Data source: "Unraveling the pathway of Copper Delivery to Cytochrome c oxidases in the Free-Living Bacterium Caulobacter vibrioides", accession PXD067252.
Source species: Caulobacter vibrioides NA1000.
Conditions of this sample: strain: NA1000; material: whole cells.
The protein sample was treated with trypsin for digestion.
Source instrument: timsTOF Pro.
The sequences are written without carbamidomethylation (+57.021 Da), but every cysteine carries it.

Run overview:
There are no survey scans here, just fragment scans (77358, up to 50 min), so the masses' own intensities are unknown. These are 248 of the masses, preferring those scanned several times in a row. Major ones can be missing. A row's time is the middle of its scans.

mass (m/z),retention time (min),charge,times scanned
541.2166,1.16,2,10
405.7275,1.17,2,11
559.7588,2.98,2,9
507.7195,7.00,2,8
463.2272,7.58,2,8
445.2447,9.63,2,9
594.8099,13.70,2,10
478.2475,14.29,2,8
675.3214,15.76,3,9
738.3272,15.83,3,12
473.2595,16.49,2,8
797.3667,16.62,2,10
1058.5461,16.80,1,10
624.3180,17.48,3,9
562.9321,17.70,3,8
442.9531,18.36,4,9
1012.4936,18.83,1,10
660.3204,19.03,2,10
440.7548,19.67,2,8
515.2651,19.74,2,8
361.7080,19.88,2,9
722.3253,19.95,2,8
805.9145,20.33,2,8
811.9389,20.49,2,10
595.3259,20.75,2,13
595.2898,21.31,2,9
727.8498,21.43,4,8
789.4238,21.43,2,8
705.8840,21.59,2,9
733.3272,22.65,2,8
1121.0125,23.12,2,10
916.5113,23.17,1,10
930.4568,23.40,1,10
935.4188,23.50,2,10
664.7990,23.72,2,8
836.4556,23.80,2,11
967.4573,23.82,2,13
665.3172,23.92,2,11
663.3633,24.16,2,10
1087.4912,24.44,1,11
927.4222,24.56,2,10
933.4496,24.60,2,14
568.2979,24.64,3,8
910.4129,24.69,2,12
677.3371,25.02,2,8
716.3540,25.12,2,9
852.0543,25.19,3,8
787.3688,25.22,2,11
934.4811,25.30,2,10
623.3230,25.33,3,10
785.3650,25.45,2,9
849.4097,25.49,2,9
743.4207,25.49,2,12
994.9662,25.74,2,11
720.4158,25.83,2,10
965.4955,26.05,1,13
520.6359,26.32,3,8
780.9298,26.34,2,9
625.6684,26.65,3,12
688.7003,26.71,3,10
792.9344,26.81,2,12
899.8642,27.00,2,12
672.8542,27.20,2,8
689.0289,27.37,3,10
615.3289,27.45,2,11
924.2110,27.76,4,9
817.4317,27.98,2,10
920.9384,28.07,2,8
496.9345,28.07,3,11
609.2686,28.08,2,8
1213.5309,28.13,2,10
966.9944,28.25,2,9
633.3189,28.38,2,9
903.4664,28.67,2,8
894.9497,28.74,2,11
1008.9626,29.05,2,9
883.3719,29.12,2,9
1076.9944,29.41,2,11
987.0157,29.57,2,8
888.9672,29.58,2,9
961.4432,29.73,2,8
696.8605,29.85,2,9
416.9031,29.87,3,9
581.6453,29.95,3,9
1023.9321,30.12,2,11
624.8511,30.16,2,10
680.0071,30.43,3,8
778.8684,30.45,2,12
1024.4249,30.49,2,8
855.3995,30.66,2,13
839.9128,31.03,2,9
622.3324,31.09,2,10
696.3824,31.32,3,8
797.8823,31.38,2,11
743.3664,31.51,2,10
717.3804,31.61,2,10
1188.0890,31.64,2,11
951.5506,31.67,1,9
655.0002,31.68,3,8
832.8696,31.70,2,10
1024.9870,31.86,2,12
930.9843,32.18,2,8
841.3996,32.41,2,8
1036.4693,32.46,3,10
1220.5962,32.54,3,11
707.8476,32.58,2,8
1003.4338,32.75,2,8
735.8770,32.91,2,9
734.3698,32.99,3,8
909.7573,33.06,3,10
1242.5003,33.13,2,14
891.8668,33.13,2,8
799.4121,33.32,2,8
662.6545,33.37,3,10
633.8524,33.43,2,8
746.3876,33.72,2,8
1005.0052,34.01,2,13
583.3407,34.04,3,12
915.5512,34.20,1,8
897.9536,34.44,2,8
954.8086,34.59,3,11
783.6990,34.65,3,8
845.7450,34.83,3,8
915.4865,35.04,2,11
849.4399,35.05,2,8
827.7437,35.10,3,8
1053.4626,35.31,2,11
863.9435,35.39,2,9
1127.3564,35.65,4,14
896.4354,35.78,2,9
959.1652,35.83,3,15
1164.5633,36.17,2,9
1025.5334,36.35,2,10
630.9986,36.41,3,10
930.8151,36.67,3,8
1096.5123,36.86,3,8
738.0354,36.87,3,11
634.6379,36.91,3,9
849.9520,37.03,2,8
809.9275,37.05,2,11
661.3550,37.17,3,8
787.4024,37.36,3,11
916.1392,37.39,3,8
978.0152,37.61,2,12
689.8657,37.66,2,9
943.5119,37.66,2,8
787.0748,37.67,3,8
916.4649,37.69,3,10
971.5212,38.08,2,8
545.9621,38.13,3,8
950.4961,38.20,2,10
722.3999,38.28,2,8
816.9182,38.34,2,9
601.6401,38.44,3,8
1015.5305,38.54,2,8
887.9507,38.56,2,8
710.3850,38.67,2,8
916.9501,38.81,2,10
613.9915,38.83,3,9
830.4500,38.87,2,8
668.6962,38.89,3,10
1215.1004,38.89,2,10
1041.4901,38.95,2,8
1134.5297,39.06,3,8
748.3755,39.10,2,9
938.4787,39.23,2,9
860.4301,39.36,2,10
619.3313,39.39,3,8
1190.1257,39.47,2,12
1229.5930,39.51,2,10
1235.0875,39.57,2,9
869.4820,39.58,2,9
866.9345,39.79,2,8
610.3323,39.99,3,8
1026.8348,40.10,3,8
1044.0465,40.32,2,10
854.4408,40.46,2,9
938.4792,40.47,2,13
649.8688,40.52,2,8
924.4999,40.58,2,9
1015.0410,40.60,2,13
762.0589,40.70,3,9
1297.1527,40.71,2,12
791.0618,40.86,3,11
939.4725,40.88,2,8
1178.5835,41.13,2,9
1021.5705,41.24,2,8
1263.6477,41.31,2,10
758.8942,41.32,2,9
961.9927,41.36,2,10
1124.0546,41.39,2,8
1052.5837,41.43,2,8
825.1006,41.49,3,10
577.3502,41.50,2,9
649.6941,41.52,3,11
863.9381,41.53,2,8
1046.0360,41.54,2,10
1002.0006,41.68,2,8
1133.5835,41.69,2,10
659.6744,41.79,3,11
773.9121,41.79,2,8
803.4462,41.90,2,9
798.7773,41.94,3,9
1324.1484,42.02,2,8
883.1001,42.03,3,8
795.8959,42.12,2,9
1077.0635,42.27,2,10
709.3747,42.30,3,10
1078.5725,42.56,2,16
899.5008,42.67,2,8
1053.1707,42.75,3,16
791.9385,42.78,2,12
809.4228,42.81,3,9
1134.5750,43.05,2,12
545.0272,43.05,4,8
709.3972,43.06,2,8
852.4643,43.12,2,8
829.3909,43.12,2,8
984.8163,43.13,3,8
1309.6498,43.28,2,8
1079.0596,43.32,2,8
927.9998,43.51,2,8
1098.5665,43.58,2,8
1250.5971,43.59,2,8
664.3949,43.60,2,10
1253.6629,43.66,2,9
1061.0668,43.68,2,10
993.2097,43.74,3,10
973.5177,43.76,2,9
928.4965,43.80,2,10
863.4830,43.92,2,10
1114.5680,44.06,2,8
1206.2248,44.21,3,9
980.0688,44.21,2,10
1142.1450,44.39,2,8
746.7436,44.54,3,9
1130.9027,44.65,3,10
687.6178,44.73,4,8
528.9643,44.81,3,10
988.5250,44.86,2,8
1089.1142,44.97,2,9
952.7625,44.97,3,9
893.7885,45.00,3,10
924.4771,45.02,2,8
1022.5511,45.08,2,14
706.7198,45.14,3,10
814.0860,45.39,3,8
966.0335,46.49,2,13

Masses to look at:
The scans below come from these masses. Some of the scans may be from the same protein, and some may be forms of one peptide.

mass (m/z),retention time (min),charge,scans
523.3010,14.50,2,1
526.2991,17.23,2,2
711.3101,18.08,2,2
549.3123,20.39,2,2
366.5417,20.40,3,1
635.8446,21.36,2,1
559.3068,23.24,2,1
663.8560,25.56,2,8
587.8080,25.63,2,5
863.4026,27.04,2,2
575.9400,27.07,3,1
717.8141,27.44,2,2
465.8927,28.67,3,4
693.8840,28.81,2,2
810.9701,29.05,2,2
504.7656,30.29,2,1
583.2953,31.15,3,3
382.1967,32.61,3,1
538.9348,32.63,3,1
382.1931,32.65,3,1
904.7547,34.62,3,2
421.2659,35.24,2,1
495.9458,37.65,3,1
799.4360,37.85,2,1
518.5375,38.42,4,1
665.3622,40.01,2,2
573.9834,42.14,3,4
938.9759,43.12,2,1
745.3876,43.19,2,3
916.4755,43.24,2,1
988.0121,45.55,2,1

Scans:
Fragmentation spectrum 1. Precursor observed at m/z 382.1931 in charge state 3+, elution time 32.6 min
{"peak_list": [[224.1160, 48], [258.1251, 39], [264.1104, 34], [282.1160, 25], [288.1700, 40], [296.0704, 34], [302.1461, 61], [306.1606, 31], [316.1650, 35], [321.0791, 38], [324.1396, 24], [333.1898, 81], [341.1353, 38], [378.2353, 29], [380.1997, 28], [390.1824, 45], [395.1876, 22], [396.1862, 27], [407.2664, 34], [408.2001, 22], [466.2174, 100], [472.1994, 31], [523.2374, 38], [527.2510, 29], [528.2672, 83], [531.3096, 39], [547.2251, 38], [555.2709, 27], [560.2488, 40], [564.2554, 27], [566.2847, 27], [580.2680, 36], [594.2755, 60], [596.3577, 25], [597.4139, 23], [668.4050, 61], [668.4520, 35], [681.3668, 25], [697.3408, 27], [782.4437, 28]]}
Proposed sequence: AWHAGAAFWK
Estimated probability: 0.99
Close rivals: -
From: N-acetylmuramoyl-L-alanine amidase (CCNA_02650, A0A0H3CAA9)
Annotation: 333.1898 [y2+], 258.1251 [b2+], 466.2174 [b4+], 523.2374 [b5+], 594.2755 [b6+], 316.1650 [y2-NH3+], 566.2847 [a6+]

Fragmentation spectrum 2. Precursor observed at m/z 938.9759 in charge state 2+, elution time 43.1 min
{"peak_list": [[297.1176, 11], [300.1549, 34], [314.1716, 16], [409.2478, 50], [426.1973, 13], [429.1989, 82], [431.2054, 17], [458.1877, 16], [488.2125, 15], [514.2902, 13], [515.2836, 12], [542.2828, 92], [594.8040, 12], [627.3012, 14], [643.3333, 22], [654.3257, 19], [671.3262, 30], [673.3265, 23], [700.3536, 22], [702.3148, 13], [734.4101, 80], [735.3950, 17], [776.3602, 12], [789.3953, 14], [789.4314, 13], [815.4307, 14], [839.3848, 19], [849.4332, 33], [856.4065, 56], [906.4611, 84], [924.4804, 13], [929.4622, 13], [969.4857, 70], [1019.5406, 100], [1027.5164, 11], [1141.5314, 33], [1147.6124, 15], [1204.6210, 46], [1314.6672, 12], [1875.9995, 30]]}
Proposed sequence: no peptide assigned
Several fragments fit a peptide of similar m/z: DLAELEGQLGDPDLYVK (2+), giving 300.1549 [b3+], 409.2478 [y3+], 429.1989 [b4+], 542.2828 [b5+], 671.3262 [b6+], 734.4101 [y6+], 849.4332 [y7+], 856.4065 [b8+], 906.4611 [y8+], 969.4857 [b9+], 1019.5406 [y9+], 1141.5314 [b11+], 1204.6210 [y11+]

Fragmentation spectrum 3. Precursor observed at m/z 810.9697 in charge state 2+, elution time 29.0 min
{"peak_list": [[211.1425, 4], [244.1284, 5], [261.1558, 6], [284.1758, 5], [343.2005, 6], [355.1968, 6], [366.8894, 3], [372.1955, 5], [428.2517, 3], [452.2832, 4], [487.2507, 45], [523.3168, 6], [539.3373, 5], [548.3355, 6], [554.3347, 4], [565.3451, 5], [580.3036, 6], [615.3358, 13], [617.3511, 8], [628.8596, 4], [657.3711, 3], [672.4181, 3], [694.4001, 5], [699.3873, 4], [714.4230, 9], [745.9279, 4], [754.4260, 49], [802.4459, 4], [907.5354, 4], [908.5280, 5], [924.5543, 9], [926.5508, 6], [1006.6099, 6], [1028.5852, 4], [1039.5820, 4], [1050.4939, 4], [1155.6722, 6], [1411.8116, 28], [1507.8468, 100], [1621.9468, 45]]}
Proposed sequence: LPPGTVQTLVKPENK
Estimated probability: 0.99
Close rivals: -
From: Fasciclin domain cell surface protein (CCNA_00419, A0A0H3C6U7)
Annotation: 261.1558 [y2+], 487.2507 [y4+], 615.3358 [y5+], 714.4230 [y6+], 1155.6722 [y10+], 628.8596 [y11++], 657.3711 [y12++], 1507.8468 [y14+], 754.4260 [y14++], 211.1425 [b2+], 565.3451 [b6+], 907.5354 [b9+], 1006.6099 [b10+], 244.1284 [y2-NH3+], 1039.5820 [y9-NH3+], 745.9279 [y14-NH3++], 802.4459 [prec-NH3++], 355.1968 [internal-KPE]

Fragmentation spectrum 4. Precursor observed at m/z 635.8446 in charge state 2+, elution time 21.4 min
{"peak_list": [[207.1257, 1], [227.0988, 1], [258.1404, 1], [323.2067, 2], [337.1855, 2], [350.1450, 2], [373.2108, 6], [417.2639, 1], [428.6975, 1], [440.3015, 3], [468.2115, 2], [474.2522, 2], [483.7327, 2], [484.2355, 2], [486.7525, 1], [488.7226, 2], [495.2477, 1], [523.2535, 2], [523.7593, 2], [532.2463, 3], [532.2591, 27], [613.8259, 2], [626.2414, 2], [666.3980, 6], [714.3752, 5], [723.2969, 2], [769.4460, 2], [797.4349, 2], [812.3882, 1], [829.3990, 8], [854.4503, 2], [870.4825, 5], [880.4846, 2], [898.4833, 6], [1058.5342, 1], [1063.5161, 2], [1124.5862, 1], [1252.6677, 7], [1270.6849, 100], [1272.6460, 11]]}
Proposed sequence: VLARPEMTPEK
Estimated probability: 0.90
Close rivals: -
From: Dephospho-CoA kinase (coaE, P58100)
Annotation: 373.2108 [y3+], 474.2522 [y4+], 1058.5342 [y9+], 440.3015 [b4+], 666.3980 [b6+], 797.4349 [b7+], 898.4833 [b8+], 1124.5862 [b10+], 880.4846 [b8-H2O+], 769.4460 [a7+], 1270.6849 [prec+]

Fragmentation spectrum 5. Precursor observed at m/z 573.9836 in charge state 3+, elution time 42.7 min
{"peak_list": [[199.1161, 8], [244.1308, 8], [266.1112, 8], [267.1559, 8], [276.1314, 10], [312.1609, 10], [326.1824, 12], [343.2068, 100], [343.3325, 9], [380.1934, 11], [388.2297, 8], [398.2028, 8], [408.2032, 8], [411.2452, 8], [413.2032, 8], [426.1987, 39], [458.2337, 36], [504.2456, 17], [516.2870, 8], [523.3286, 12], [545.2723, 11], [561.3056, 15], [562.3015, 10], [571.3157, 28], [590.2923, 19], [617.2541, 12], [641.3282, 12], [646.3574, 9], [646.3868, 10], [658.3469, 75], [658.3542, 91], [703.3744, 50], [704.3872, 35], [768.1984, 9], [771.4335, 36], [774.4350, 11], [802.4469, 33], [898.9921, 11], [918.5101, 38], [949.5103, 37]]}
Proposed sequence: AKDFQIVFISIDPAR
Estimated probability: 0.99
Close rivals: -
From: SCO1/SenC family protein (CCNA_00249, A0A0H3C446)
Annotation: 343.2068 [y3+], 458.2337 [y4+], 571.3157 [y5+], 658.3542 [y6+], 771.4335 [y7+], 918.5101 [y8+], 590.2923 [b5+], 703.3744 [b6+], 802.4469 [b7+], 949.5103 [b8+], 326.1824 [y3-NH3+], 641.3282 [y6-NH3+], 276.1314 [internal-FQ], 413.2032 [internal-SIDP], 504.2456 [internal-DFQI]

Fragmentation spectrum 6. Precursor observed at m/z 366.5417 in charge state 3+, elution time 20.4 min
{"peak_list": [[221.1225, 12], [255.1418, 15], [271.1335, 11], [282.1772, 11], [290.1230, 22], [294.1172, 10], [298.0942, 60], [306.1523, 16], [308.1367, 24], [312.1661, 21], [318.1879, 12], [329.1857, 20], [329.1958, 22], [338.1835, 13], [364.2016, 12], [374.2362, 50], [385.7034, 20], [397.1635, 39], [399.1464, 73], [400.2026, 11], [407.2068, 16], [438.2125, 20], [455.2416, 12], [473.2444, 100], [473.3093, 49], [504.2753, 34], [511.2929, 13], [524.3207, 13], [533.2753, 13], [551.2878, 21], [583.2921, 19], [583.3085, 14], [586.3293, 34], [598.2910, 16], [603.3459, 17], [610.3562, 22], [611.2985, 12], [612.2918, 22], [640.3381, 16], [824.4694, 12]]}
Proposed sequence: ILTCHVVAGK
Estimated probability: 0.90
Close rivals: -
From: Fasciclin domain cell surface protein (CCNA_00419, A0A0H3C6U7)
Annotation: 374.2362 [y4+], 473.3093 [y5+], 610.3562 [y6+], 385.7034 [y7++]

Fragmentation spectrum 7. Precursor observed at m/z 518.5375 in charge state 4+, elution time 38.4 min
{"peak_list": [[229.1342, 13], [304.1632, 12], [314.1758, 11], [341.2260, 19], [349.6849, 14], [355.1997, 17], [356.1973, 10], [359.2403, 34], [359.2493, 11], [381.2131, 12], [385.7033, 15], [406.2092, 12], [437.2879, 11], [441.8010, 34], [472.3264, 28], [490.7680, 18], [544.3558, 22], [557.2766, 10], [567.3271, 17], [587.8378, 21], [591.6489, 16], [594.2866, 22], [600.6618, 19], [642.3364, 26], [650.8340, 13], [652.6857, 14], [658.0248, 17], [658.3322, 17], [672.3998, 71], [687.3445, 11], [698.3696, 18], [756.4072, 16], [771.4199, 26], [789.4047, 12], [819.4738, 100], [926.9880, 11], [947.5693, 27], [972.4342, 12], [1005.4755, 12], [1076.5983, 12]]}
Proposed sequence: VLARPEMTPEKFEAILAR
Estimated probability: 0.90
Close rivals: -
From: Dephospho-CoA kinase (coaE, P58100)
Annotation: 359.2403 [y3+], 472.3264 [y4+], 672.3998 [y6+], 819.4738 [y7+], 947.5693 [y8+], 1076.5983 [y9+], 658.0248 [y17+++], 355.1997 [internal-PEK]

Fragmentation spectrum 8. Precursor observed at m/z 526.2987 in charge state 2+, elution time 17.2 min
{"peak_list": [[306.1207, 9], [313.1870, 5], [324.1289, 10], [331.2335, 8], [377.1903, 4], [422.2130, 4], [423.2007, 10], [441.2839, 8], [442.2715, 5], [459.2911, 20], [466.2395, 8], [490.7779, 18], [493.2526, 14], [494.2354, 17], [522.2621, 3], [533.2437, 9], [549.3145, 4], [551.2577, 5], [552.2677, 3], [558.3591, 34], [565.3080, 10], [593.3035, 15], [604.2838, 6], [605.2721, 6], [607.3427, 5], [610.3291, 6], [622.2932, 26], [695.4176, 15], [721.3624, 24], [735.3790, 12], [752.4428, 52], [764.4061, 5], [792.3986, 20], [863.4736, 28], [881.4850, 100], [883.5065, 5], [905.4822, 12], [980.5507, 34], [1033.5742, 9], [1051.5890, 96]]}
Proposed sequence: AVEGHVQALK
Estimated probability: 0.99
Close rivals: -
From: Glutamate racemase (murI, A0A0H3CCL4)
Annotation: 331.2335 [y3+], 459.2911 [y4+], 558.3591 [y5+], 695.4176 [y6+], 752.4428 [y7+], 881.4850 [y8+], 980.5507 [y9+], 490.7779 [y9++], 494.2354 [b5+], 593.3035 [b6+], 721.3624 [b7+], 792.3986 [b8+], 905.4822 [b9+], 441.2839 [y4-H2O+], 863.4736 [y8-H2O+], 466.2395 [a5+], 565.3080 [a6+], 764.4061 [a8+], 1051.5890 [prec+], 306.1207 [internal-EGH-H2O], 313.1870 [internal-QAL], 324.1289 [internal-EGH], 422.2130 [internal-GHVQ], 423.2007 [internal-VEGH]

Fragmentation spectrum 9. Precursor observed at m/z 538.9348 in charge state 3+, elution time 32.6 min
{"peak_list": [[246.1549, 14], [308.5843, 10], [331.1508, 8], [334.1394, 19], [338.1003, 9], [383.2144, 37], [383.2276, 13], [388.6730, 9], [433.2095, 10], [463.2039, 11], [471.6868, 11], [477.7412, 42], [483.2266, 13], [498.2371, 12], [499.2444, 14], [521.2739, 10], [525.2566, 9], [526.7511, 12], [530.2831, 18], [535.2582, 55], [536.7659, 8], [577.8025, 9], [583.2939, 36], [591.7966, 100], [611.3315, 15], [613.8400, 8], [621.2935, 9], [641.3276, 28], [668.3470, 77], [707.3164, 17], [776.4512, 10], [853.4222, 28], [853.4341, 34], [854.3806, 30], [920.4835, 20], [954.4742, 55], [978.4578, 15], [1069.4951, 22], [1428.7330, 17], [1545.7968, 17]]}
Proposed sequence: ADFVIDTGQGLDHAR
Estimated probability: 0.99
Close rivals: -
From: Dephospho-CoA kinase (coaE, P58100)
Annotation: 246.1549 [y2+], 383.2144 [y3+], 498.2371 [y4+], 611.3315 [y5+], 668.3470 [y6+], 853.4222 [y8+], 954.4742 [y9+], 477.7412 [y9++], 1069.4951 [y10+], 535.2582 [y10++], 591.7966 [y11++], 641.3276 [y12++], 1428.7330 [y13+], 334.1394 [b3+], 433.2095 [b4+], 526.7511 [y10-NH3++], 583.2939 [y11-NH3++]

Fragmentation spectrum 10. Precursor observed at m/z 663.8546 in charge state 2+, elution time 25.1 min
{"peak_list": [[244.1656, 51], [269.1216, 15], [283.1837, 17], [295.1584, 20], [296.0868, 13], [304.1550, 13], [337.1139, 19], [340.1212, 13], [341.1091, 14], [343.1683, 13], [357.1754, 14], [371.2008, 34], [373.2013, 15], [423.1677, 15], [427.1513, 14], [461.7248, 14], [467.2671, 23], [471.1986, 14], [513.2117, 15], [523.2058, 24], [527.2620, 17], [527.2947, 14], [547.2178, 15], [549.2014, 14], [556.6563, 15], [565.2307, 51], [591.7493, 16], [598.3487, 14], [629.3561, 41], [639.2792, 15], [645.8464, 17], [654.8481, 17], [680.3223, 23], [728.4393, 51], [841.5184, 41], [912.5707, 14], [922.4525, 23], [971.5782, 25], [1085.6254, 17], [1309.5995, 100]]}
Proposed sequence: no confident match

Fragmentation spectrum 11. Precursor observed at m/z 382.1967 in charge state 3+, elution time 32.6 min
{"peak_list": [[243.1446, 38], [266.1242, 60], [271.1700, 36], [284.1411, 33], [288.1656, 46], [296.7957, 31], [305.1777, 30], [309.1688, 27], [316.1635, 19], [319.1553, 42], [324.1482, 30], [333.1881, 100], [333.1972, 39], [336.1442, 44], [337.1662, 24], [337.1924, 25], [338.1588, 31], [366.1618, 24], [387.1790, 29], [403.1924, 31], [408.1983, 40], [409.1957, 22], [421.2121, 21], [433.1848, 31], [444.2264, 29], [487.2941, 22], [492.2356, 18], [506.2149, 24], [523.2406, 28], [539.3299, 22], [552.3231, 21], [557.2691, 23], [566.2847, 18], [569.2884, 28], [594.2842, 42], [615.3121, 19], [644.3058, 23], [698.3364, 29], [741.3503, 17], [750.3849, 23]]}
Same precursor as scan 1 and at about the same time. Recurring here: scan 1's b5+, b6+ and y2+.
Proposed sequence: AWHAGAAFWK
Estimated probability: 0.99
Close rivals: -
From: N-acetylmuramoyl-L-alanine amidase (CCNA_02650, A0A0H3CAA9)
Annotation: 333.1881 [y2+], 750.3849 [y7+], 444.2264 [y8++], 523.2406 [b5+], 594.2842 [b6+], 316.1635 [y2-NH3+], 324.1482 [b7-H2O++]

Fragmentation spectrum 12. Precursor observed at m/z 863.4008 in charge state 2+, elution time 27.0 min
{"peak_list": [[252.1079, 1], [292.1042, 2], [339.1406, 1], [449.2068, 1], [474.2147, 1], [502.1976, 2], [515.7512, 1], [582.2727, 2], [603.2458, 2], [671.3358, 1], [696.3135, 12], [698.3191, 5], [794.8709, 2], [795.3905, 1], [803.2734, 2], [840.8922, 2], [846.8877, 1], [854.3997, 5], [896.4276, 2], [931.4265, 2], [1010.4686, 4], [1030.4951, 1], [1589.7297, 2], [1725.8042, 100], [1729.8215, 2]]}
Proposed sequence: HGGSYTINTVGGCQFK
Estimated probability: 0.99
Close rivals: -
From: Fasciclin domain cell surface protein (CCNA_00419, A0A0H3C6U7)
Annotation: 582.2727 [y4+], 696.3135 [y6+], 795.3905 [y7+], 896.4276 [y8+], 1010.4686 [y9+], 794.8709 [y15++], 252.1079 [b3+], 339.1406 [b4+], 502.1976 [b5+], 603.2458 [b6+], 931.4265 [b9+], 1030.4951 [b10+], 515.7512 [b10++], 698.3191 [b7-H2O+], 854.3997 [prec-H2O++], 1725.8042 [prec+]

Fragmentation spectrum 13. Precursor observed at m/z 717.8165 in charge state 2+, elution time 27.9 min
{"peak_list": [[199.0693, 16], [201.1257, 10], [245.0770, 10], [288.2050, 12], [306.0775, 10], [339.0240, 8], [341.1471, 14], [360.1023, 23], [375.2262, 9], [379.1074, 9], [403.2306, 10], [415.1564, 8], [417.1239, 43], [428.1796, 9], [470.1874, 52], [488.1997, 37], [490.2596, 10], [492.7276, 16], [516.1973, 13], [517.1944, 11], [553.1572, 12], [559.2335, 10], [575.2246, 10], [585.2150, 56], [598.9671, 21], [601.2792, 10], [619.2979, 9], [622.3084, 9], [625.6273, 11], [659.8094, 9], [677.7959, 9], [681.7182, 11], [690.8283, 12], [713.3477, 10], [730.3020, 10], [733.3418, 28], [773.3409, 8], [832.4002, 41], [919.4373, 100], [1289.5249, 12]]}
Proposed sequence: EDRLCDADGVER
Estimated probability: 0.90
Close rivals: -
From: histidine kinase (B7Z12_01055, A0A258DE32)
Annotation: 403.2306 [y3+], 245.0770 [b2+], 488.1997 [b8++]

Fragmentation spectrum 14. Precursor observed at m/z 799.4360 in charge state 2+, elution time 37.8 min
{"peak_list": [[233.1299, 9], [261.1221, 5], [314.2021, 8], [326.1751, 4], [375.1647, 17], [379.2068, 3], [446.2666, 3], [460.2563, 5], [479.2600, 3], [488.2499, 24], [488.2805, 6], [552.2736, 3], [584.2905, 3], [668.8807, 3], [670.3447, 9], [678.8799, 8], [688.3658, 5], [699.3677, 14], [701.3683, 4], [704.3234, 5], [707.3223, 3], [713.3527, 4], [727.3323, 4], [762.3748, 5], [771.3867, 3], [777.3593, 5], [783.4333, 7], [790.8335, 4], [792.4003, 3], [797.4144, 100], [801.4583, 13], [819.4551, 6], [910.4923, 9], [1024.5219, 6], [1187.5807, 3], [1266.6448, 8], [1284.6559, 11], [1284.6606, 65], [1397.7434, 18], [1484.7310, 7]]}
Proposed sequence: TVIPYNLPPDEIAR
Estimated probability: 0.90
Close rivals: -
From: SCO1/SenC family protein (CCNA_00249, A0A0H3C446)
Annotation: 488.2805 [y4+], 797.4144 [y7+], 910.4923 [y8+], 1024.5219 [y9+], 1284.6606 [y11+], 1397.7434 [y12+], 699.3677 [y12++], 314.2021 [b3+], 688.3658 [b6+], 801.4583 [b7+], 1266.6448 [y11-H2O+], 670.3447 [b6-H2O+], 783.4333 [b7-H2O+], 233.1299 [internal-PY-CO], 261.1221 [internal-PY], 375.1647 [internal-PYN], 488.2499 [internal-IPYN]

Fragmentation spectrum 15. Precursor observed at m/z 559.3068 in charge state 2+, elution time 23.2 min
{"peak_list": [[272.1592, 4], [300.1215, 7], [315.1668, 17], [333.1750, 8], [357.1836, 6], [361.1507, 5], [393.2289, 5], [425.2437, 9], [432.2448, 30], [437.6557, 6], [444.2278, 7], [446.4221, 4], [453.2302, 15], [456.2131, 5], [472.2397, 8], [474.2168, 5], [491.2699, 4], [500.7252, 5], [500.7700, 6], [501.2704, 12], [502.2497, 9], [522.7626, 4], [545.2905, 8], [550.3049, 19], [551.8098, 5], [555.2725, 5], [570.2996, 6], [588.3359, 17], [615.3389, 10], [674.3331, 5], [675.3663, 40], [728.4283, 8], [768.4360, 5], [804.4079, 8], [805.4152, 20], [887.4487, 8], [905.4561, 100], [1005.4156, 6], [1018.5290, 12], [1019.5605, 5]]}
Proposed sequence: VLTESGVVEGK
Estimated probability: 0.99
Close rivals: -
From: N-acetylglucosamine-6-phosphate deacetylase (CCNA_00452, A0A0H3C4P8)
Annotation: 333.1750 [y3+], 432.2448 [y4+], 588.3359 [y6+], 675.3663 [y7+], 804.4079 [y8+], 905.4561 [y9+], 453.2302 [y9++], 1018.5290 [y10+], 315.1668 [y3-H2O+], 887.4487 [y9-H2O+], 444.2278 [y9-H2O++], 500.7700 [y10-H2O++], 425.2437 [b4-H2O+], 550.3049 [prec-H2O++]

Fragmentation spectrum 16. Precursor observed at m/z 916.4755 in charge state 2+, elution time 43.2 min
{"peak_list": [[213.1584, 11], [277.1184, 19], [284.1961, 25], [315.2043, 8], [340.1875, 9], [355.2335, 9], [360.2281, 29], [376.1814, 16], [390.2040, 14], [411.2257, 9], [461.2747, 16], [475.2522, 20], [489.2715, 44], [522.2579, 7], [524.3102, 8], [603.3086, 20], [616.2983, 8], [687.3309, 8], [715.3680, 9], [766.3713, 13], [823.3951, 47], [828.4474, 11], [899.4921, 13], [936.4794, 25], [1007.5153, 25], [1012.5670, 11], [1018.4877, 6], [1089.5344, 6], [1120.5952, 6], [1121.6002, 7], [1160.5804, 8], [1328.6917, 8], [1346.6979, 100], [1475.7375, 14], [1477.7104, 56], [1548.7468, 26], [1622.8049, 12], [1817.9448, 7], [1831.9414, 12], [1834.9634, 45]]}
Proposed sequence: GLIAPGYAADLCLLNDR
Estimated probability: 0.90
Close rivals: -
From: N-acetylglucosamine-6-phosphate deacetylase (CCNA_00452, A0A0H3C4P8)
Annotation: 1089.5344 [y9+], 1160.5804 [y10+], 1477.7104 [y13+], 1548.7468 [y14+], 284.1961 [b3+], 355.2335 [b4+], 1831.9414 [prec+]

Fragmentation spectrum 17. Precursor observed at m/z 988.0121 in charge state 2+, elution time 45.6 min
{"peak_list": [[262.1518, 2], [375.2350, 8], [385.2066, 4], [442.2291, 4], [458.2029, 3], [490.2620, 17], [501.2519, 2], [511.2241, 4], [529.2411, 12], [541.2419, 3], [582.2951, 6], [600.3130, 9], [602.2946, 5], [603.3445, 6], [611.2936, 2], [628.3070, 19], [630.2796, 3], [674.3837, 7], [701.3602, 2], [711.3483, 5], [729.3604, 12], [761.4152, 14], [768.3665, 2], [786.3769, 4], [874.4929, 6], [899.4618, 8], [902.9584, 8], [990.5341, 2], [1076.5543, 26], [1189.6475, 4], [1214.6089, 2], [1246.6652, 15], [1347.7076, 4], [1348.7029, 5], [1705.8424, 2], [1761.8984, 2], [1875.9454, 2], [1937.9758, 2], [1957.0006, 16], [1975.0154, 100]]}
Proposed sequence: VAVDGWTGLSDLSAIDLSR
Estimated probability: 0.99
Close rivals: -
From: 1-(5-phosphoribosyl)-5-[(5-phosphoribosylamino)methylideneamino] imidazole-4-carboxamide isomerase (hisA, Q9A230)
Annotation: 262.1518 [y2+], 375.2350 [y3+], 490.2620 [y4+], 603.3445 [y5+], 674.3837 [y6+], 761.4152 [y7+], 874.4929 [y8+], 1076.5543 [y10+], 1189.6475 [y11+], 1246.6652 [y12+], 1347.7076 [y13+], 1705.8424 [y16+], 902.9584 [y17++], 1875.9454 [y18+], 385.2066 [b4+], 442.2291 [b5+], 628.3070 [b6+], 729.3604 [b7+], 786.3769 [b8+], 899.4618 [b9+], 1214.6089 [b12+], 711.3483 [b7-H2O+], 768.3665 [b8-H2O+], 600.3130 [a6+], 701.3602 [a7+], 1975.0154 [prec+], 458.2029 [internal-VDGW], 1348.7029 [y13+ isotope]

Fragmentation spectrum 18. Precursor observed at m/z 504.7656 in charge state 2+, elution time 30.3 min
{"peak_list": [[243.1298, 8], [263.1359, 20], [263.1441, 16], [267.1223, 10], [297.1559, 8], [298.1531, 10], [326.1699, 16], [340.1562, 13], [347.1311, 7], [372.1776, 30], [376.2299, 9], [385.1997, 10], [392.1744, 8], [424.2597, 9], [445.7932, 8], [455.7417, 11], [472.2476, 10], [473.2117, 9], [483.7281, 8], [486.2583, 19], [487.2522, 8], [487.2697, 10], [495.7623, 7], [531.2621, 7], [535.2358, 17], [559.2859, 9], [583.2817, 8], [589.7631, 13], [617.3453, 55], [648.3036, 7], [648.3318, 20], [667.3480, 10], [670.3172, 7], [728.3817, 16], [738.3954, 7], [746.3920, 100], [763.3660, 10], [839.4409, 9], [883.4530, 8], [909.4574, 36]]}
Proposed sequence: VYEIEIDK
Estimated probability: 0.90
Close rivals: -
From: Glutamate racemase (murI, A0A0H3CCL4)
Annotation: 617.3453 [y5+], 746.3920 [y6+], 909.4574 [y7+], 263.1359 [b2+], 392.1744 [b3+], 486.2583 [y4-H2O+], 728.3817 [y6-H2O+], 487.2522 [b4-H2O+], 495.7623 [prec-H2O++], 243.1298 [internal-EI], 535.2358 [internal-YEIE]

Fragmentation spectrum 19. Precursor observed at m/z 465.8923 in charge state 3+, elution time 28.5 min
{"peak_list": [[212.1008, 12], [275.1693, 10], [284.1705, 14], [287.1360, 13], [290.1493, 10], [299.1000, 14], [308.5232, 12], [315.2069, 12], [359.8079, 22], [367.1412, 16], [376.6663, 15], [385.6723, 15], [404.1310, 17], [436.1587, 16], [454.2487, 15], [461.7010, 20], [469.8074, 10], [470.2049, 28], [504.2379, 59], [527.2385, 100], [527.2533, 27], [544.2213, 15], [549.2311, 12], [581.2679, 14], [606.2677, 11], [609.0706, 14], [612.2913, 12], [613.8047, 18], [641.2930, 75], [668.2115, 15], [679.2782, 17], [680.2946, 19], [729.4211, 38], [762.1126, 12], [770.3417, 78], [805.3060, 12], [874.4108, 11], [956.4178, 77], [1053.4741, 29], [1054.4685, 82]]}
Proposed sequence: ATGLPWEHEAER
Estimated probability: 0.99
Close rivals: -
From: Glutamate racemase (murI, A0A0H3CCL4)
Annotation: 504.2379 [y4+], 641.2930 [y5+], 770.3417 [y6+], 385.6723 [y6++], 956.4178 [y7+], 1053.4741 [y8+], 527.2385 [y8++], 612.2913 [y10++], 287.1360 [y2-NH3+], 376.6663 [y6-H2O++], 470.2049 [y7-NH3++], 212.1008 [b3-H2O+], 874.4108 [b8-H2O+], 679.2782 [internal-PWEHE]

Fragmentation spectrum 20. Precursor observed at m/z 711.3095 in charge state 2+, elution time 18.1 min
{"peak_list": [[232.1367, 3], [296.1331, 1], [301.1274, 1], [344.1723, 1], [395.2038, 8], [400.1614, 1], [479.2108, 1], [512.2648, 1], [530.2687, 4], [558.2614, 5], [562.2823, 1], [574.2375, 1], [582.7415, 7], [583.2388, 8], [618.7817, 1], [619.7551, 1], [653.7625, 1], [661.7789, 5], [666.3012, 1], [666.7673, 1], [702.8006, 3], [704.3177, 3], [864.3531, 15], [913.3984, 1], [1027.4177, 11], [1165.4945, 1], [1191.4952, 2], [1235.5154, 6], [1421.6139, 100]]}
Proposed sequence: VSAHYCVEEDGR
Estimated probability: 0.99
Close rivals: -
From: N-acetylmuramoyl-L-alanine amidase (CCNA_02650, A0A0H3CAA9)
Annotation: 232.1367 [y2+], 704.3177 [y6+], 864.3531 [y7+], 1027.4177 [y8+], 582.7415 [y9++], 1235.5154 [y10+], 661.7789 [y11++], 395.2038 [b4+], 558.2614 [b5+], 702.8006 [prec-NH3++], 1421.6139 [prec+], 296.1331 [internal-SAH], 583.2388 [y9++ isotope]

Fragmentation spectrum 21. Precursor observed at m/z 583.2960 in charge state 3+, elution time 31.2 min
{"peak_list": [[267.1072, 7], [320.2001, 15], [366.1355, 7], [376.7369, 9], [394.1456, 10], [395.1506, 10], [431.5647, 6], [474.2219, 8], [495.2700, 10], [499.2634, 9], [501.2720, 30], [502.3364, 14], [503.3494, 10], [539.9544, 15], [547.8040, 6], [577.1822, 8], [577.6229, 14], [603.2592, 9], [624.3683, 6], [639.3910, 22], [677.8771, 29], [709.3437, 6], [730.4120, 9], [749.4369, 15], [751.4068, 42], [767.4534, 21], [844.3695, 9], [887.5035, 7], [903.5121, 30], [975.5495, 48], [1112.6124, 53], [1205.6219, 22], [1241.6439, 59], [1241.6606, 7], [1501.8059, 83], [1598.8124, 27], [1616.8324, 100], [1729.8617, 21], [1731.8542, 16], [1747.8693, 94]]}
Proposed sequence: MDFLEHAHQHTLIR
Estimated probability: 0.99
Close rivals: -
From: MCP-signal associated domain protein (CCNA_02976, A0A0H3CB44)
Annotation: 502.3364 [y4+], 639.3910 [y5+], 320.2001 [y5++], 767.4534 [y6+], 975.5495 [y8+], 1112.6124 [y9+], 1241.6439 [y10+], 677.8771 [y11++], 1501.8059 [y12+], 751.4068 [y12++], 501.2720 [y12+++], 1616.8324 [y13+], 394.1456 [b3+], 844.3695 [b7+], 749.4369 [y6-H2O+], 547.8040 [y9-H2O++], 1598.8124 [y13-H2O+], 577.6229 [prec-NH3+++], 1747.8693 [prec+], 267.1072 [internal-EH], 474.2219 [internal-HAHQ]

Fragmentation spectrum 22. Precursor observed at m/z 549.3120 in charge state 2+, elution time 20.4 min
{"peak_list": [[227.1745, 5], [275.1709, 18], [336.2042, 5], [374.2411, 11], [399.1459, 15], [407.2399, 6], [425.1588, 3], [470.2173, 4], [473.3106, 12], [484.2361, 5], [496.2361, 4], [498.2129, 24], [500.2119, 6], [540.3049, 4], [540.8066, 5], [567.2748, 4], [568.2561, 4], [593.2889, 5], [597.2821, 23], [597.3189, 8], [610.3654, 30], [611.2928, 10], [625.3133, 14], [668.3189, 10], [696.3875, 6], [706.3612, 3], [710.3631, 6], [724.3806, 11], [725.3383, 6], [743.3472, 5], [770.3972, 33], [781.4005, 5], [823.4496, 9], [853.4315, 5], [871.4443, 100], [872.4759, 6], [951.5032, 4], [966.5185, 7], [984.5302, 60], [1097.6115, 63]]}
The same neutral mass as scan 6, at another charge and at about the same time. The peaks in common include that scan's y4+, y5+ and y6+.
Proposed sequence: ILTCHVVAGK
Estimated probability: 0.99
Close rivals: -
From: Fasciclin domain cell surface protein (CCNA_00419, A0A0H3C6U7)
Annotation: 275.1709 [y3+], 374.2411 [y4+], 473.3106 [y5+], 610.3654 [y6+], 770.3972 [y7+], 871.4443 [y8+], 984.5302 [y9+], 227.1745 [b2+], 625.3133 [b5+], 724.3806 [b6+], 823.4496 [b7+], 951.5032 [b9+], 853.4315 [y8-H2O+], 966.5185 [y9-H2O+], 597.3189 [a5+], 696.3875 [a6+], 540.3049 [prec-H2O++], 1097.6115 [prec+], 336.2042 [internal-HVV], 399.1459 [internal-TCH], 407.2399 [internal-HVVA], 496.2361 [internal-CHVV], 498.2129 [internal-TCHV], 540.8066 [prec-H2O++ isotope]

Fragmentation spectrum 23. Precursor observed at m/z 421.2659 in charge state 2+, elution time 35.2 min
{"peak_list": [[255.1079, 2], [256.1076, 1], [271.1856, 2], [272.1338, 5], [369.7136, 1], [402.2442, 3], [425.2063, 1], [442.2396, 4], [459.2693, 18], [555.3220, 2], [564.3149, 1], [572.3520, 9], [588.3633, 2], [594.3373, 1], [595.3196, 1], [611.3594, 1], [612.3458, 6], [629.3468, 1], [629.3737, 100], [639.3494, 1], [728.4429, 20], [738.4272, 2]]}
Proposed sequence: LVVGANIR
Estimated probability: 0.80
Close rivals: LVGVANIR - 0.05; none of these - 0.15
The order of two neighbouring residues is in doubt.
From: Xre-family transcriptional regulator (CCNA_02788, A0A0H3CD42), if the peptide is right
Annotation (best match): 402.2442 [y3+], 629.3737 [y6+], 728.4429 [y7+], 612.3458 [y6-NH3+]

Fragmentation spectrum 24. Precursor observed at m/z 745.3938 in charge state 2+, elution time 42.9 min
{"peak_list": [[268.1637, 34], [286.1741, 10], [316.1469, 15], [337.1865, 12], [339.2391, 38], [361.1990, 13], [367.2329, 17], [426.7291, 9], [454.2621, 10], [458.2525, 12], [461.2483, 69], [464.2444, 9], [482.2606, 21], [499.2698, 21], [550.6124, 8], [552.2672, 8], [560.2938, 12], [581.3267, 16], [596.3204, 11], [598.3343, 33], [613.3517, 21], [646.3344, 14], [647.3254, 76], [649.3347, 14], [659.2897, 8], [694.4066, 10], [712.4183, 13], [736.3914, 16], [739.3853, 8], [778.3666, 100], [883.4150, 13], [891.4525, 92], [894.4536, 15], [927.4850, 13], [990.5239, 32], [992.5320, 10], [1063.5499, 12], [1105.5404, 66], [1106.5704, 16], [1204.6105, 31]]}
Proposed sequence: IATVDVLMWTQGR
Estimated probability: 0.99
Close rivals: -
From: PaaI thioesterase family protein (CCNA_03679, A0A0H3CC74)
Annotation: 461.2483 [y4+], 647.3254 [y5+], 778.3666 [y6+], 891.4525 [y7+], 990.5239 [y8+], 1105.5404 [y9+], 1204.6105 [y10+], 286.1741 [b3+], 712.4183 [b7+], 268.1637 [b3-H2O+], 367.2329 [b4-H2O+], 482.2606 [b5-H2O+], 581.3267 [b6-H2O+], 694.4066 [b7-H2O+], 736.3914 [prec-H2O++]

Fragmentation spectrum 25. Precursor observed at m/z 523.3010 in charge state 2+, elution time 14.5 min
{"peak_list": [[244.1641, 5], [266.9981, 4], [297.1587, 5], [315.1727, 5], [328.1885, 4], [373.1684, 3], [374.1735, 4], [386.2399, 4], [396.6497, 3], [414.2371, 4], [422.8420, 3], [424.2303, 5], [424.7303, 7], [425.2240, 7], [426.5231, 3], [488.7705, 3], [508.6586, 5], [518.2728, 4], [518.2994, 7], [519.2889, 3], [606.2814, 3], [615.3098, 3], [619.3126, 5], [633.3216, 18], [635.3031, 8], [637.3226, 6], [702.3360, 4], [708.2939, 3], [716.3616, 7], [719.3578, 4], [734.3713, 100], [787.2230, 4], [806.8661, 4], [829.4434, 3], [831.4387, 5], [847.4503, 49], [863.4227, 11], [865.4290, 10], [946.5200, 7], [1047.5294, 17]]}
Proposed sequence: VVITDEKGGK
Estimated probability: 0.99
Close rivals: -
From: Fasciclin domain cell surface protein (CCNA_00419, A0A0H3C6U7)
Annotation: 518.2994 [y5+], 633.3216 [y6+], 734.3713 [y7+], 847.4503 [y8+], 424.2303 [y8++], 946.5200 [y9+], 615.3098 [y6-H2O+], 716.3616 [y7-H2O+], 829.4434 [y8-H2O+]

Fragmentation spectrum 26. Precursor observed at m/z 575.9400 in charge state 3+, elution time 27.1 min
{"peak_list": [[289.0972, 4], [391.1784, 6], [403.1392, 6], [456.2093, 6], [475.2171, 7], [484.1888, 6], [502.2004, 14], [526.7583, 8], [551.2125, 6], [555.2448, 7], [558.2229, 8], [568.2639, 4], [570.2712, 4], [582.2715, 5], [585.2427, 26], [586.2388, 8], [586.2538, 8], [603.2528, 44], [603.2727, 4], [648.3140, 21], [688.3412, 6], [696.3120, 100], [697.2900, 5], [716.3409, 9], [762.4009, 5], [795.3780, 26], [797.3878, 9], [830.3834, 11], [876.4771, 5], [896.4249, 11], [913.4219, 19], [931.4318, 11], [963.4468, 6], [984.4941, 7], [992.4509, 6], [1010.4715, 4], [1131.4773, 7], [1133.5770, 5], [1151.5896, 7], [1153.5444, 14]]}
Same neutral mass as scan 12, in a different charge state and at about the same time. Recurring here: scan 12's b5+, b6+, b9+, y4+, y6+, y7+, y8+ and y9+.
Proposed sequence: HGGSYTINTVGGCQFK
Estimated probability: 0.90
Close rivals: -
From: Fasciclin domain cell surface protein (CCNA_00419, A0A0H3C6U7)
Annotation: 582.2715 [y4+], 696.3120 [y6+], 795.3780 [y7+], 896.4249 [y8+], 1010.4715 [y9+], 502.2004 [b5+], 603.2528 [b6+], 716.3409 [b7+], 830.3834 [b8+], 931.4318 [b9+], 992.4509 [y9-H2O+], 484.1888 [b5-H2O+], 585.2427 [b6-H2O+], 913.4219 [b9-H2O+], 688.3412 [a7+], 570.2712 [prec-NH3+++], 289.0972 [internal-CQ], 403.1392 [internal-GGCQ]

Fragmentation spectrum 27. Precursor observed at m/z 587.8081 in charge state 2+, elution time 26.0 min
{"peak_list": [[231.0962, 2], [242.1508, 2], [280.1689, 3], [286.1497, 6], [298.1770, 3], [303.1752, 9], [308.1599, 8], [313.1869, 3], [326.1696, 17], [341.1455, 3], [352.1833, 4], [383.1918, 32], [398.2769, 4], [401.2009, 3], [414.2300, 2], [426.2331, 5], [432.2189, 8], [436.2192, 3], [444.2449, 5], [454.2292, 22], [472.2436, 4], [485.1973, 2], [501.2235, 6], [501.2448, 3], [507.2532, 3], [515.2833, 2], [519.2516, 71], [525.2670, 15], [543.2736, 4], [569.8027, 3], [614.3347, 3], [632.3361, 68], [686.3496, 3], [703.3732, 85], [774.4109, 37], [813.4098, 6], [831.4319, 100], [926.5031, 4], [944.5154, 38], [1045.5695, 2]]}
Proposed sequence: ETLGAAISEQR
Estimated probability: 0.99
Close rivals: -
From: MCP-signal associated domain protein (CCNA_02976, A0A0H3CB44)
Annotation: 303.1752 [y2+], 432.2189 [y3+], 519.2516 [y4+], 632.3361 [y5+], 703.3732 [y6+], 774.4109 [y7+], 831.4319 [y8+], 944.5154 [y9+], 1045.5695 [y10+], 231.0962 [b2+], 401.2009 [b4+], 472.2436 [b5+], 543.2736 [b6+], 286.1497 [y2-NH3+], 501.2448 [y4-H2O+], 614.3347 [y5-H2O+], 308.1599 [y5-NH3++], 686.3496 [y6-NH3+], 813.4098 [y8-H2O+], 926.5031 [y9-H2O+], 326.1696 [b3-H2O+], 383.1918 [b4-H2O+], 454.2292 [b5-H2O+], 525.2670 [b6-H2O+], 444.2449 [a5+], 515.2833 [a6+], 242.1508 [internal-LGA], 313.1869 [internal-LGAA]

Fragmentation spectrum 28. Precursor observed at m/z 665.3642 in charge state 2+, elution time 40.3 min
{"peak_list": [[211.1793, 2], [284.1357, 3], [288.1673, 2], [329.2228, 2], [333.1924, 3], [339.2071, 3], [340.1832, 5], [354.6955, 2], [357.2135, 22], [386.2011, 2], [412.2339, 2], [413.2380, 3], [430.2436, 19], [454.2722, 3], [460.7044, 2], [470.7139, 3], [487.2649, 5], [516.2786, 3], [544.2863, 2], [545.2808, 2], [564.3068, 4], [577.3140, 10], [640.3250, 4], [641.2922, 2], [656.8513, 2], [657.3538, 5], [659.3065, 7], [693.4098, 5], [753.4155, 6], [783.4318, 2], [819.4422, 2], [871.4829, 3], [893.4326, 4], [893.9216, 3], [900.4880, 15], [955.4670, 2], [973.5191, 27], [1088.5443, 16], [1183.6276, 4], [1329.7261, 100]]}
Proposed sequence: KIDPGELFPWK
Estimated probability: 0.99
Close rivals: -
From: N-acetylmuramoyl-L-alanine amidase (CCNA_02650, A0A0H3CAA9)
Annotation: 333.1924 [y2+], 430.2436 [y3+], 577.3140 [y4+], 819.4422 [y6+], 973.5191 [y8+], 487.2649 [y8++], 1088.5443 [y9+], 357.2135 [b3+], 454.2722 [b4+], 640.3250 [b6+], 753.4155 [b7+], 900.4880 [b8+], 1183.6276 [b10+], 412.2339 [y3-H2O+], 339.2071 [b3-H2O+], 340.1832 [b3-NH3+], 329.2228 [a3+], 656.8513 [prec-NH3++], 1329.7261 [prec+]

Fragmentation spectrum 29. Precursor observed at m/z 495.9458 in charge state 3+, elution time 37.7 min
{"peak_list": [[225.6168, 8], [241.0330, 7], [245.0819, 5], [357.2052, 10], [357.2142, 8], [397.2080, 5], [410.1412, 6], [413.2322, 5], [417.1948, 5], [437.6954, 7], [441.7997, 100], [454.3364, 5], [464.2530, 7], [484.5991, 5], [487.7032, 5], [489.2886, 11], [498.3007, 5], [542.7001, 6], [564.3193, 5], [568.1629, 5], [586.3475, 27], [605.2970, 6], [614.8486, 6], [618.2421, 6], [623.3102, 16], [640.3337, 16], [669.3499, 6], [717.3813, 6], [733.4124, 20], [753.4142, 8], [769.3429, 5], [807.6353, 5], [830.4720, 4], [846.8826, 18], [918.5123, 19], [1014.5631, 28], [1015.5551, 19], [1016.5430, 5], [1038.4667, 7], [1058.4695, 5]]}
Relative to scan 28, the neutral mass is about 156.10 Da heavier. Recurring here: scan 28's b3+, b6+ and b7+. Moved by the same mass: that scan's y2+ to 489.2886 (y3+ here), y3+ to 586.3475 (y4+ here), y4+ to 733.4124 (y5+ here).
Proposed sequence: KIDPGELFPWKR
Estimated probability: 0.90
Close rivals: -
From: N-acetylmuramoyl-L-alanine amidase (CCNA_02650, A0A0H3CAA9)
Annotation: 489.2886 [y3+], 586.3475 [y4+], 733.4124 [y5+], 357.2142 [b3+], 640.3337 [b6+], 753.4142 [b7+], 1014.5631 [y8-H2O+], 1015.5551 [y8-NH3+], 623.3102 [b6-NH3+], 397.2080 [internal-PGEL]

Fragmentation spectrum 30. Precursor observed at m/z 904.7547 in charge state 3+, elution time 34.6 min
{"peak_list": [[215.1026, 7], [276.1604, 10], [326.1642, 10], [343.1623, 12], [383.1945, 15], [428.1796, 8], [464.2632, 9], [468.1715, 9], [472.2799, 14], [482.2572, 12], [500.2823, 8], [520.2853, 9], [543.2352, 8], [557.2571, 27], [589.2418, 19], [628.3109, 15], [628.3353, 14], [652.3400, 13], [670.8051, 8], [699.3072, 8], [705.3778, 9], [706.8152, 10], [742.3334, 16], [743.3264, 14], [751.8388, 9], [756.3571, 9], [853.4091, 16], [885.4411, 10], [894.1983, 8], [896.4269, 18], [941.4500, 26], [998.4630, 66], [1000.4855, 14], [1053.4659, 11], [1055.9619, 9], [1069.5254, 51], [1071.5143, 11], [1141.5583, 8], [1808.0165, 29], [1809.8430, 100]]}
Proposed sequence: unidentified

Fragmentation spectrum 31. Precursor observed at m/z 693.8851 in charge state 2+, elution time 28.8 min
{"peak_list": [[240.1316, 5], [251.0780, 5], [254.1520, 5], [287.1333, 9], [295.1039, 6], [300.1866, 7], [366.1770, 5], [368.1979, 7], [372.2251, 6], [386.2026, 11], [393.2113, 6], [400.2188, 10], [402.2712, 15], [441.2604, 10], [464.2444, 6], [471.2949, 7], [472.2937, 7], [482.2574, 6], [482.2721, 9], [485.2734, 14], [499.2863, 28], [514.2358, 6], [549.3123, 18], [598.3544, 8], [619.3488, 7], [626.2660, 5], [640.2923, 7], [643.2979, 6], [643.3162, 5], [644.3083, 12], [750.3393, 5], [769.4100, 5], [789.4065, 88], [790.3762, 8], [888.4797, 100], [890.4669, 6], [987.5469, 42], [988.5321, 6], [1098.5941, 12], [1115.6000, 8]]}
Proposed sequence: LSAQVVGNSEALAK
Estimated probability: 0.90
Close rivals: -
From: Dephospho-CoA kinase (coaE, P58100)
Annotation: 402.2712 [y4+], 789.4065 [y8+], 888.4797 [y9+], 987.5469 [y10+], 1115.6000 [y11+], 400.2188 [b4+], 499.2863 [b5+], 598.3544 [b6+], 769.4100 [b8+], 386.2026 [y8-H2O++], 485.2734 [y10-H2O++], 254.1520 [b3-H2O+], 482.2574 [b5-NH3+], 372.2251 [a4+], 471.2949 [a5+], 287.1333 [internal-SAQ]

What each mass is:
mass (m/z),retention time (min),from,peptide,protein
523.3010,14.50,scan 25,VVITDEKGGK,Fasciclin domain cell surface protein (A0A0H3C6U7)
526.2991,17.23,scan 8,AVEGHVQALK,murI
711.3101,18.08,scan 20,VSAHYCVEEDGR,N-acetylmuramoyl-L-alanine amidase (A0A0H3CAA9)
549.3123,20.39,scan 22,ILTCHVVAGK,Fasciclin domain cell surface protein (A0A0H3C6U7)
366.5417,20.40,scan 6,ILTCHVVAGK,Fasciclin domain cell surface protein (A0A0H3C6U7)
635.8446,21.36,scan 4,VLARPEMTPEK,coaE
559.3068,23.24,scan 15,VLTESGVVEGK,N-acetylglucosamine-6-phosphate deacetylase (A0A0H3C4P8)
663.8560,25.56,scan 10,unlabelled,-
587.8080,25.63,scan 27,ETLGAAISEQR,MCP-signal associated domain protein (A0A0H3CB44)
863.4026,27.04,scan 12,HGGSYTINTVGGCQFK,Fasciclin domain cell surface protein (A0A0H3C6U7)
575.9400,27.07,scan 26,HGGSYTINTVGGCQFK,Fasciclin domain cell surface protein (A0A0H3C6U7)
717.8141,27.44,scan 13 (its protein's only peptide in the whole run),EDRLCDADGVER,histidine kinase (A0A258DE32) (rests on one peptide)
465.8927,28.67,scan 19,ATGLPWEHEAER,murI
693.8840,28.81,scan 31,LSAQVVGNSEALAK,coaE
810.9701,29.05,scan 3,LPPGTVQTLVKPENK,Fasciclin domain cell surface protein (A0A0H3C6U7)
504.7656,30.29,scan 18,VYEIEIDK,murI
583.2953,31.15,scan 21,MDFLEHAHQHTLIR,MCP-signal associated domain protein (A0A0H3CB44)
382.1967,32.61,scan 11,AWHAGAAFWK,N-acetylmuramoyl-L-alanine amidase (A0A0H3CAA9)
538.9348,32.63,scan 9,ADFVIDTGQGLDHAR,coaE
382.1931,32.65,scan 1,AWHAGAAFWK,N-acetylmuramoyl-L-alanine amidase (A0A0H3CAA9)
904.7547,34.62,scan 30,unlabelled,-
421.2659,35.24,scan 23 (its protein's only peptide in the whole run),LVVGANIR (uncertain),"Xre-family transcriptional regulator (A0A0H3CD42), if the peptide is right (rests on one peptide)"
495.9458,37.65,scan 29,KIDPGELFPWKR,N-acetylmuramoyl-L-alanine amidase (A0A0H3CAA9)
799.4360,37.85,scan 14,TVIPYNLPPDEIAR,SCO1/SenC family protein (A0A0H3C446)
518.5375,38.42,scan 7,VLARPEMTPEKFEAILAR,coaE
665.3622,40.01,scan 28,KIDPGELFPWK,N-acetylmuramoyl-L-alanine amidase (A0A0H3CAA9)
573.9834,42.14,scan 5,AKDFQIVFISIDPAR,SCO1/SenC family protein (A0A0H3C446)
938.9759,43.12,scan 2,unlabelled,-
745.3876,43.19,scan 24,IATVDVLMWTQGR,PaaI thioesterase family protein (A0A0H3CC74)
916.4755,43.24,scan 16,GLIAPGYAADLCLLNDR,N-acetylglucosamine-6-phosphate deacetylase (A0A0H3C4P8)
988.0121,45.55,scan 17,VAVDGWTGLSDLSAIDLSR,hisA

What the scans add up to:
- Scans 1, 11, 20, 28 and 29: 4 peptides of N-acetylmuramoyl-L-alanine amidase (CCNA_02650, A0A0H3CAA9). These scans cover residues 47-58, 69-78 and 141-152 of its 242 residues.
- Scans 3, 6, 12, 22, 25 and 26: 4 peptides of Fasciclin domain cell surface protein (CCNA_00419, A0A0H3C6U7). These scans cover residues 79-93, 99-108, 121-136 and 144-153 of its 178 residues.
- Scans 4, 7, 9 and 31: 4 peptides of Dephospho-CoA kinase (coaE, P58100). These scans cover residues 67-80, 141-158 and 169-183 of its 199 residues.
- Scans 5 and 14: 2 peptides of SCO1/SenC family protein (CCNA_00249, A0A0H3C446). These scans cover residues 92-106 and 174-187 of its 196 residues.
- Scans 8, 18 and 19: 3 peptides of Glutamate racemase (murI, A0A0H3CCL4). These scans cover residues 109-120, 144-151 and 182-191 of its 282 residues.
- Scans 15 and 16: 2 peptides of N-acetylglucosamine-6-phosphate deacetylase (CCNA_00452, A0A0H3C4P8). These scans cover residues 10-20 and 349-365 of its 378 residues.
- Scans 21 and 27: 2 peptides of MCP-signal associated domain protein (CCNA_02976, A0A0H3CB44). These scans cover residues 1-25 of its 119 residues.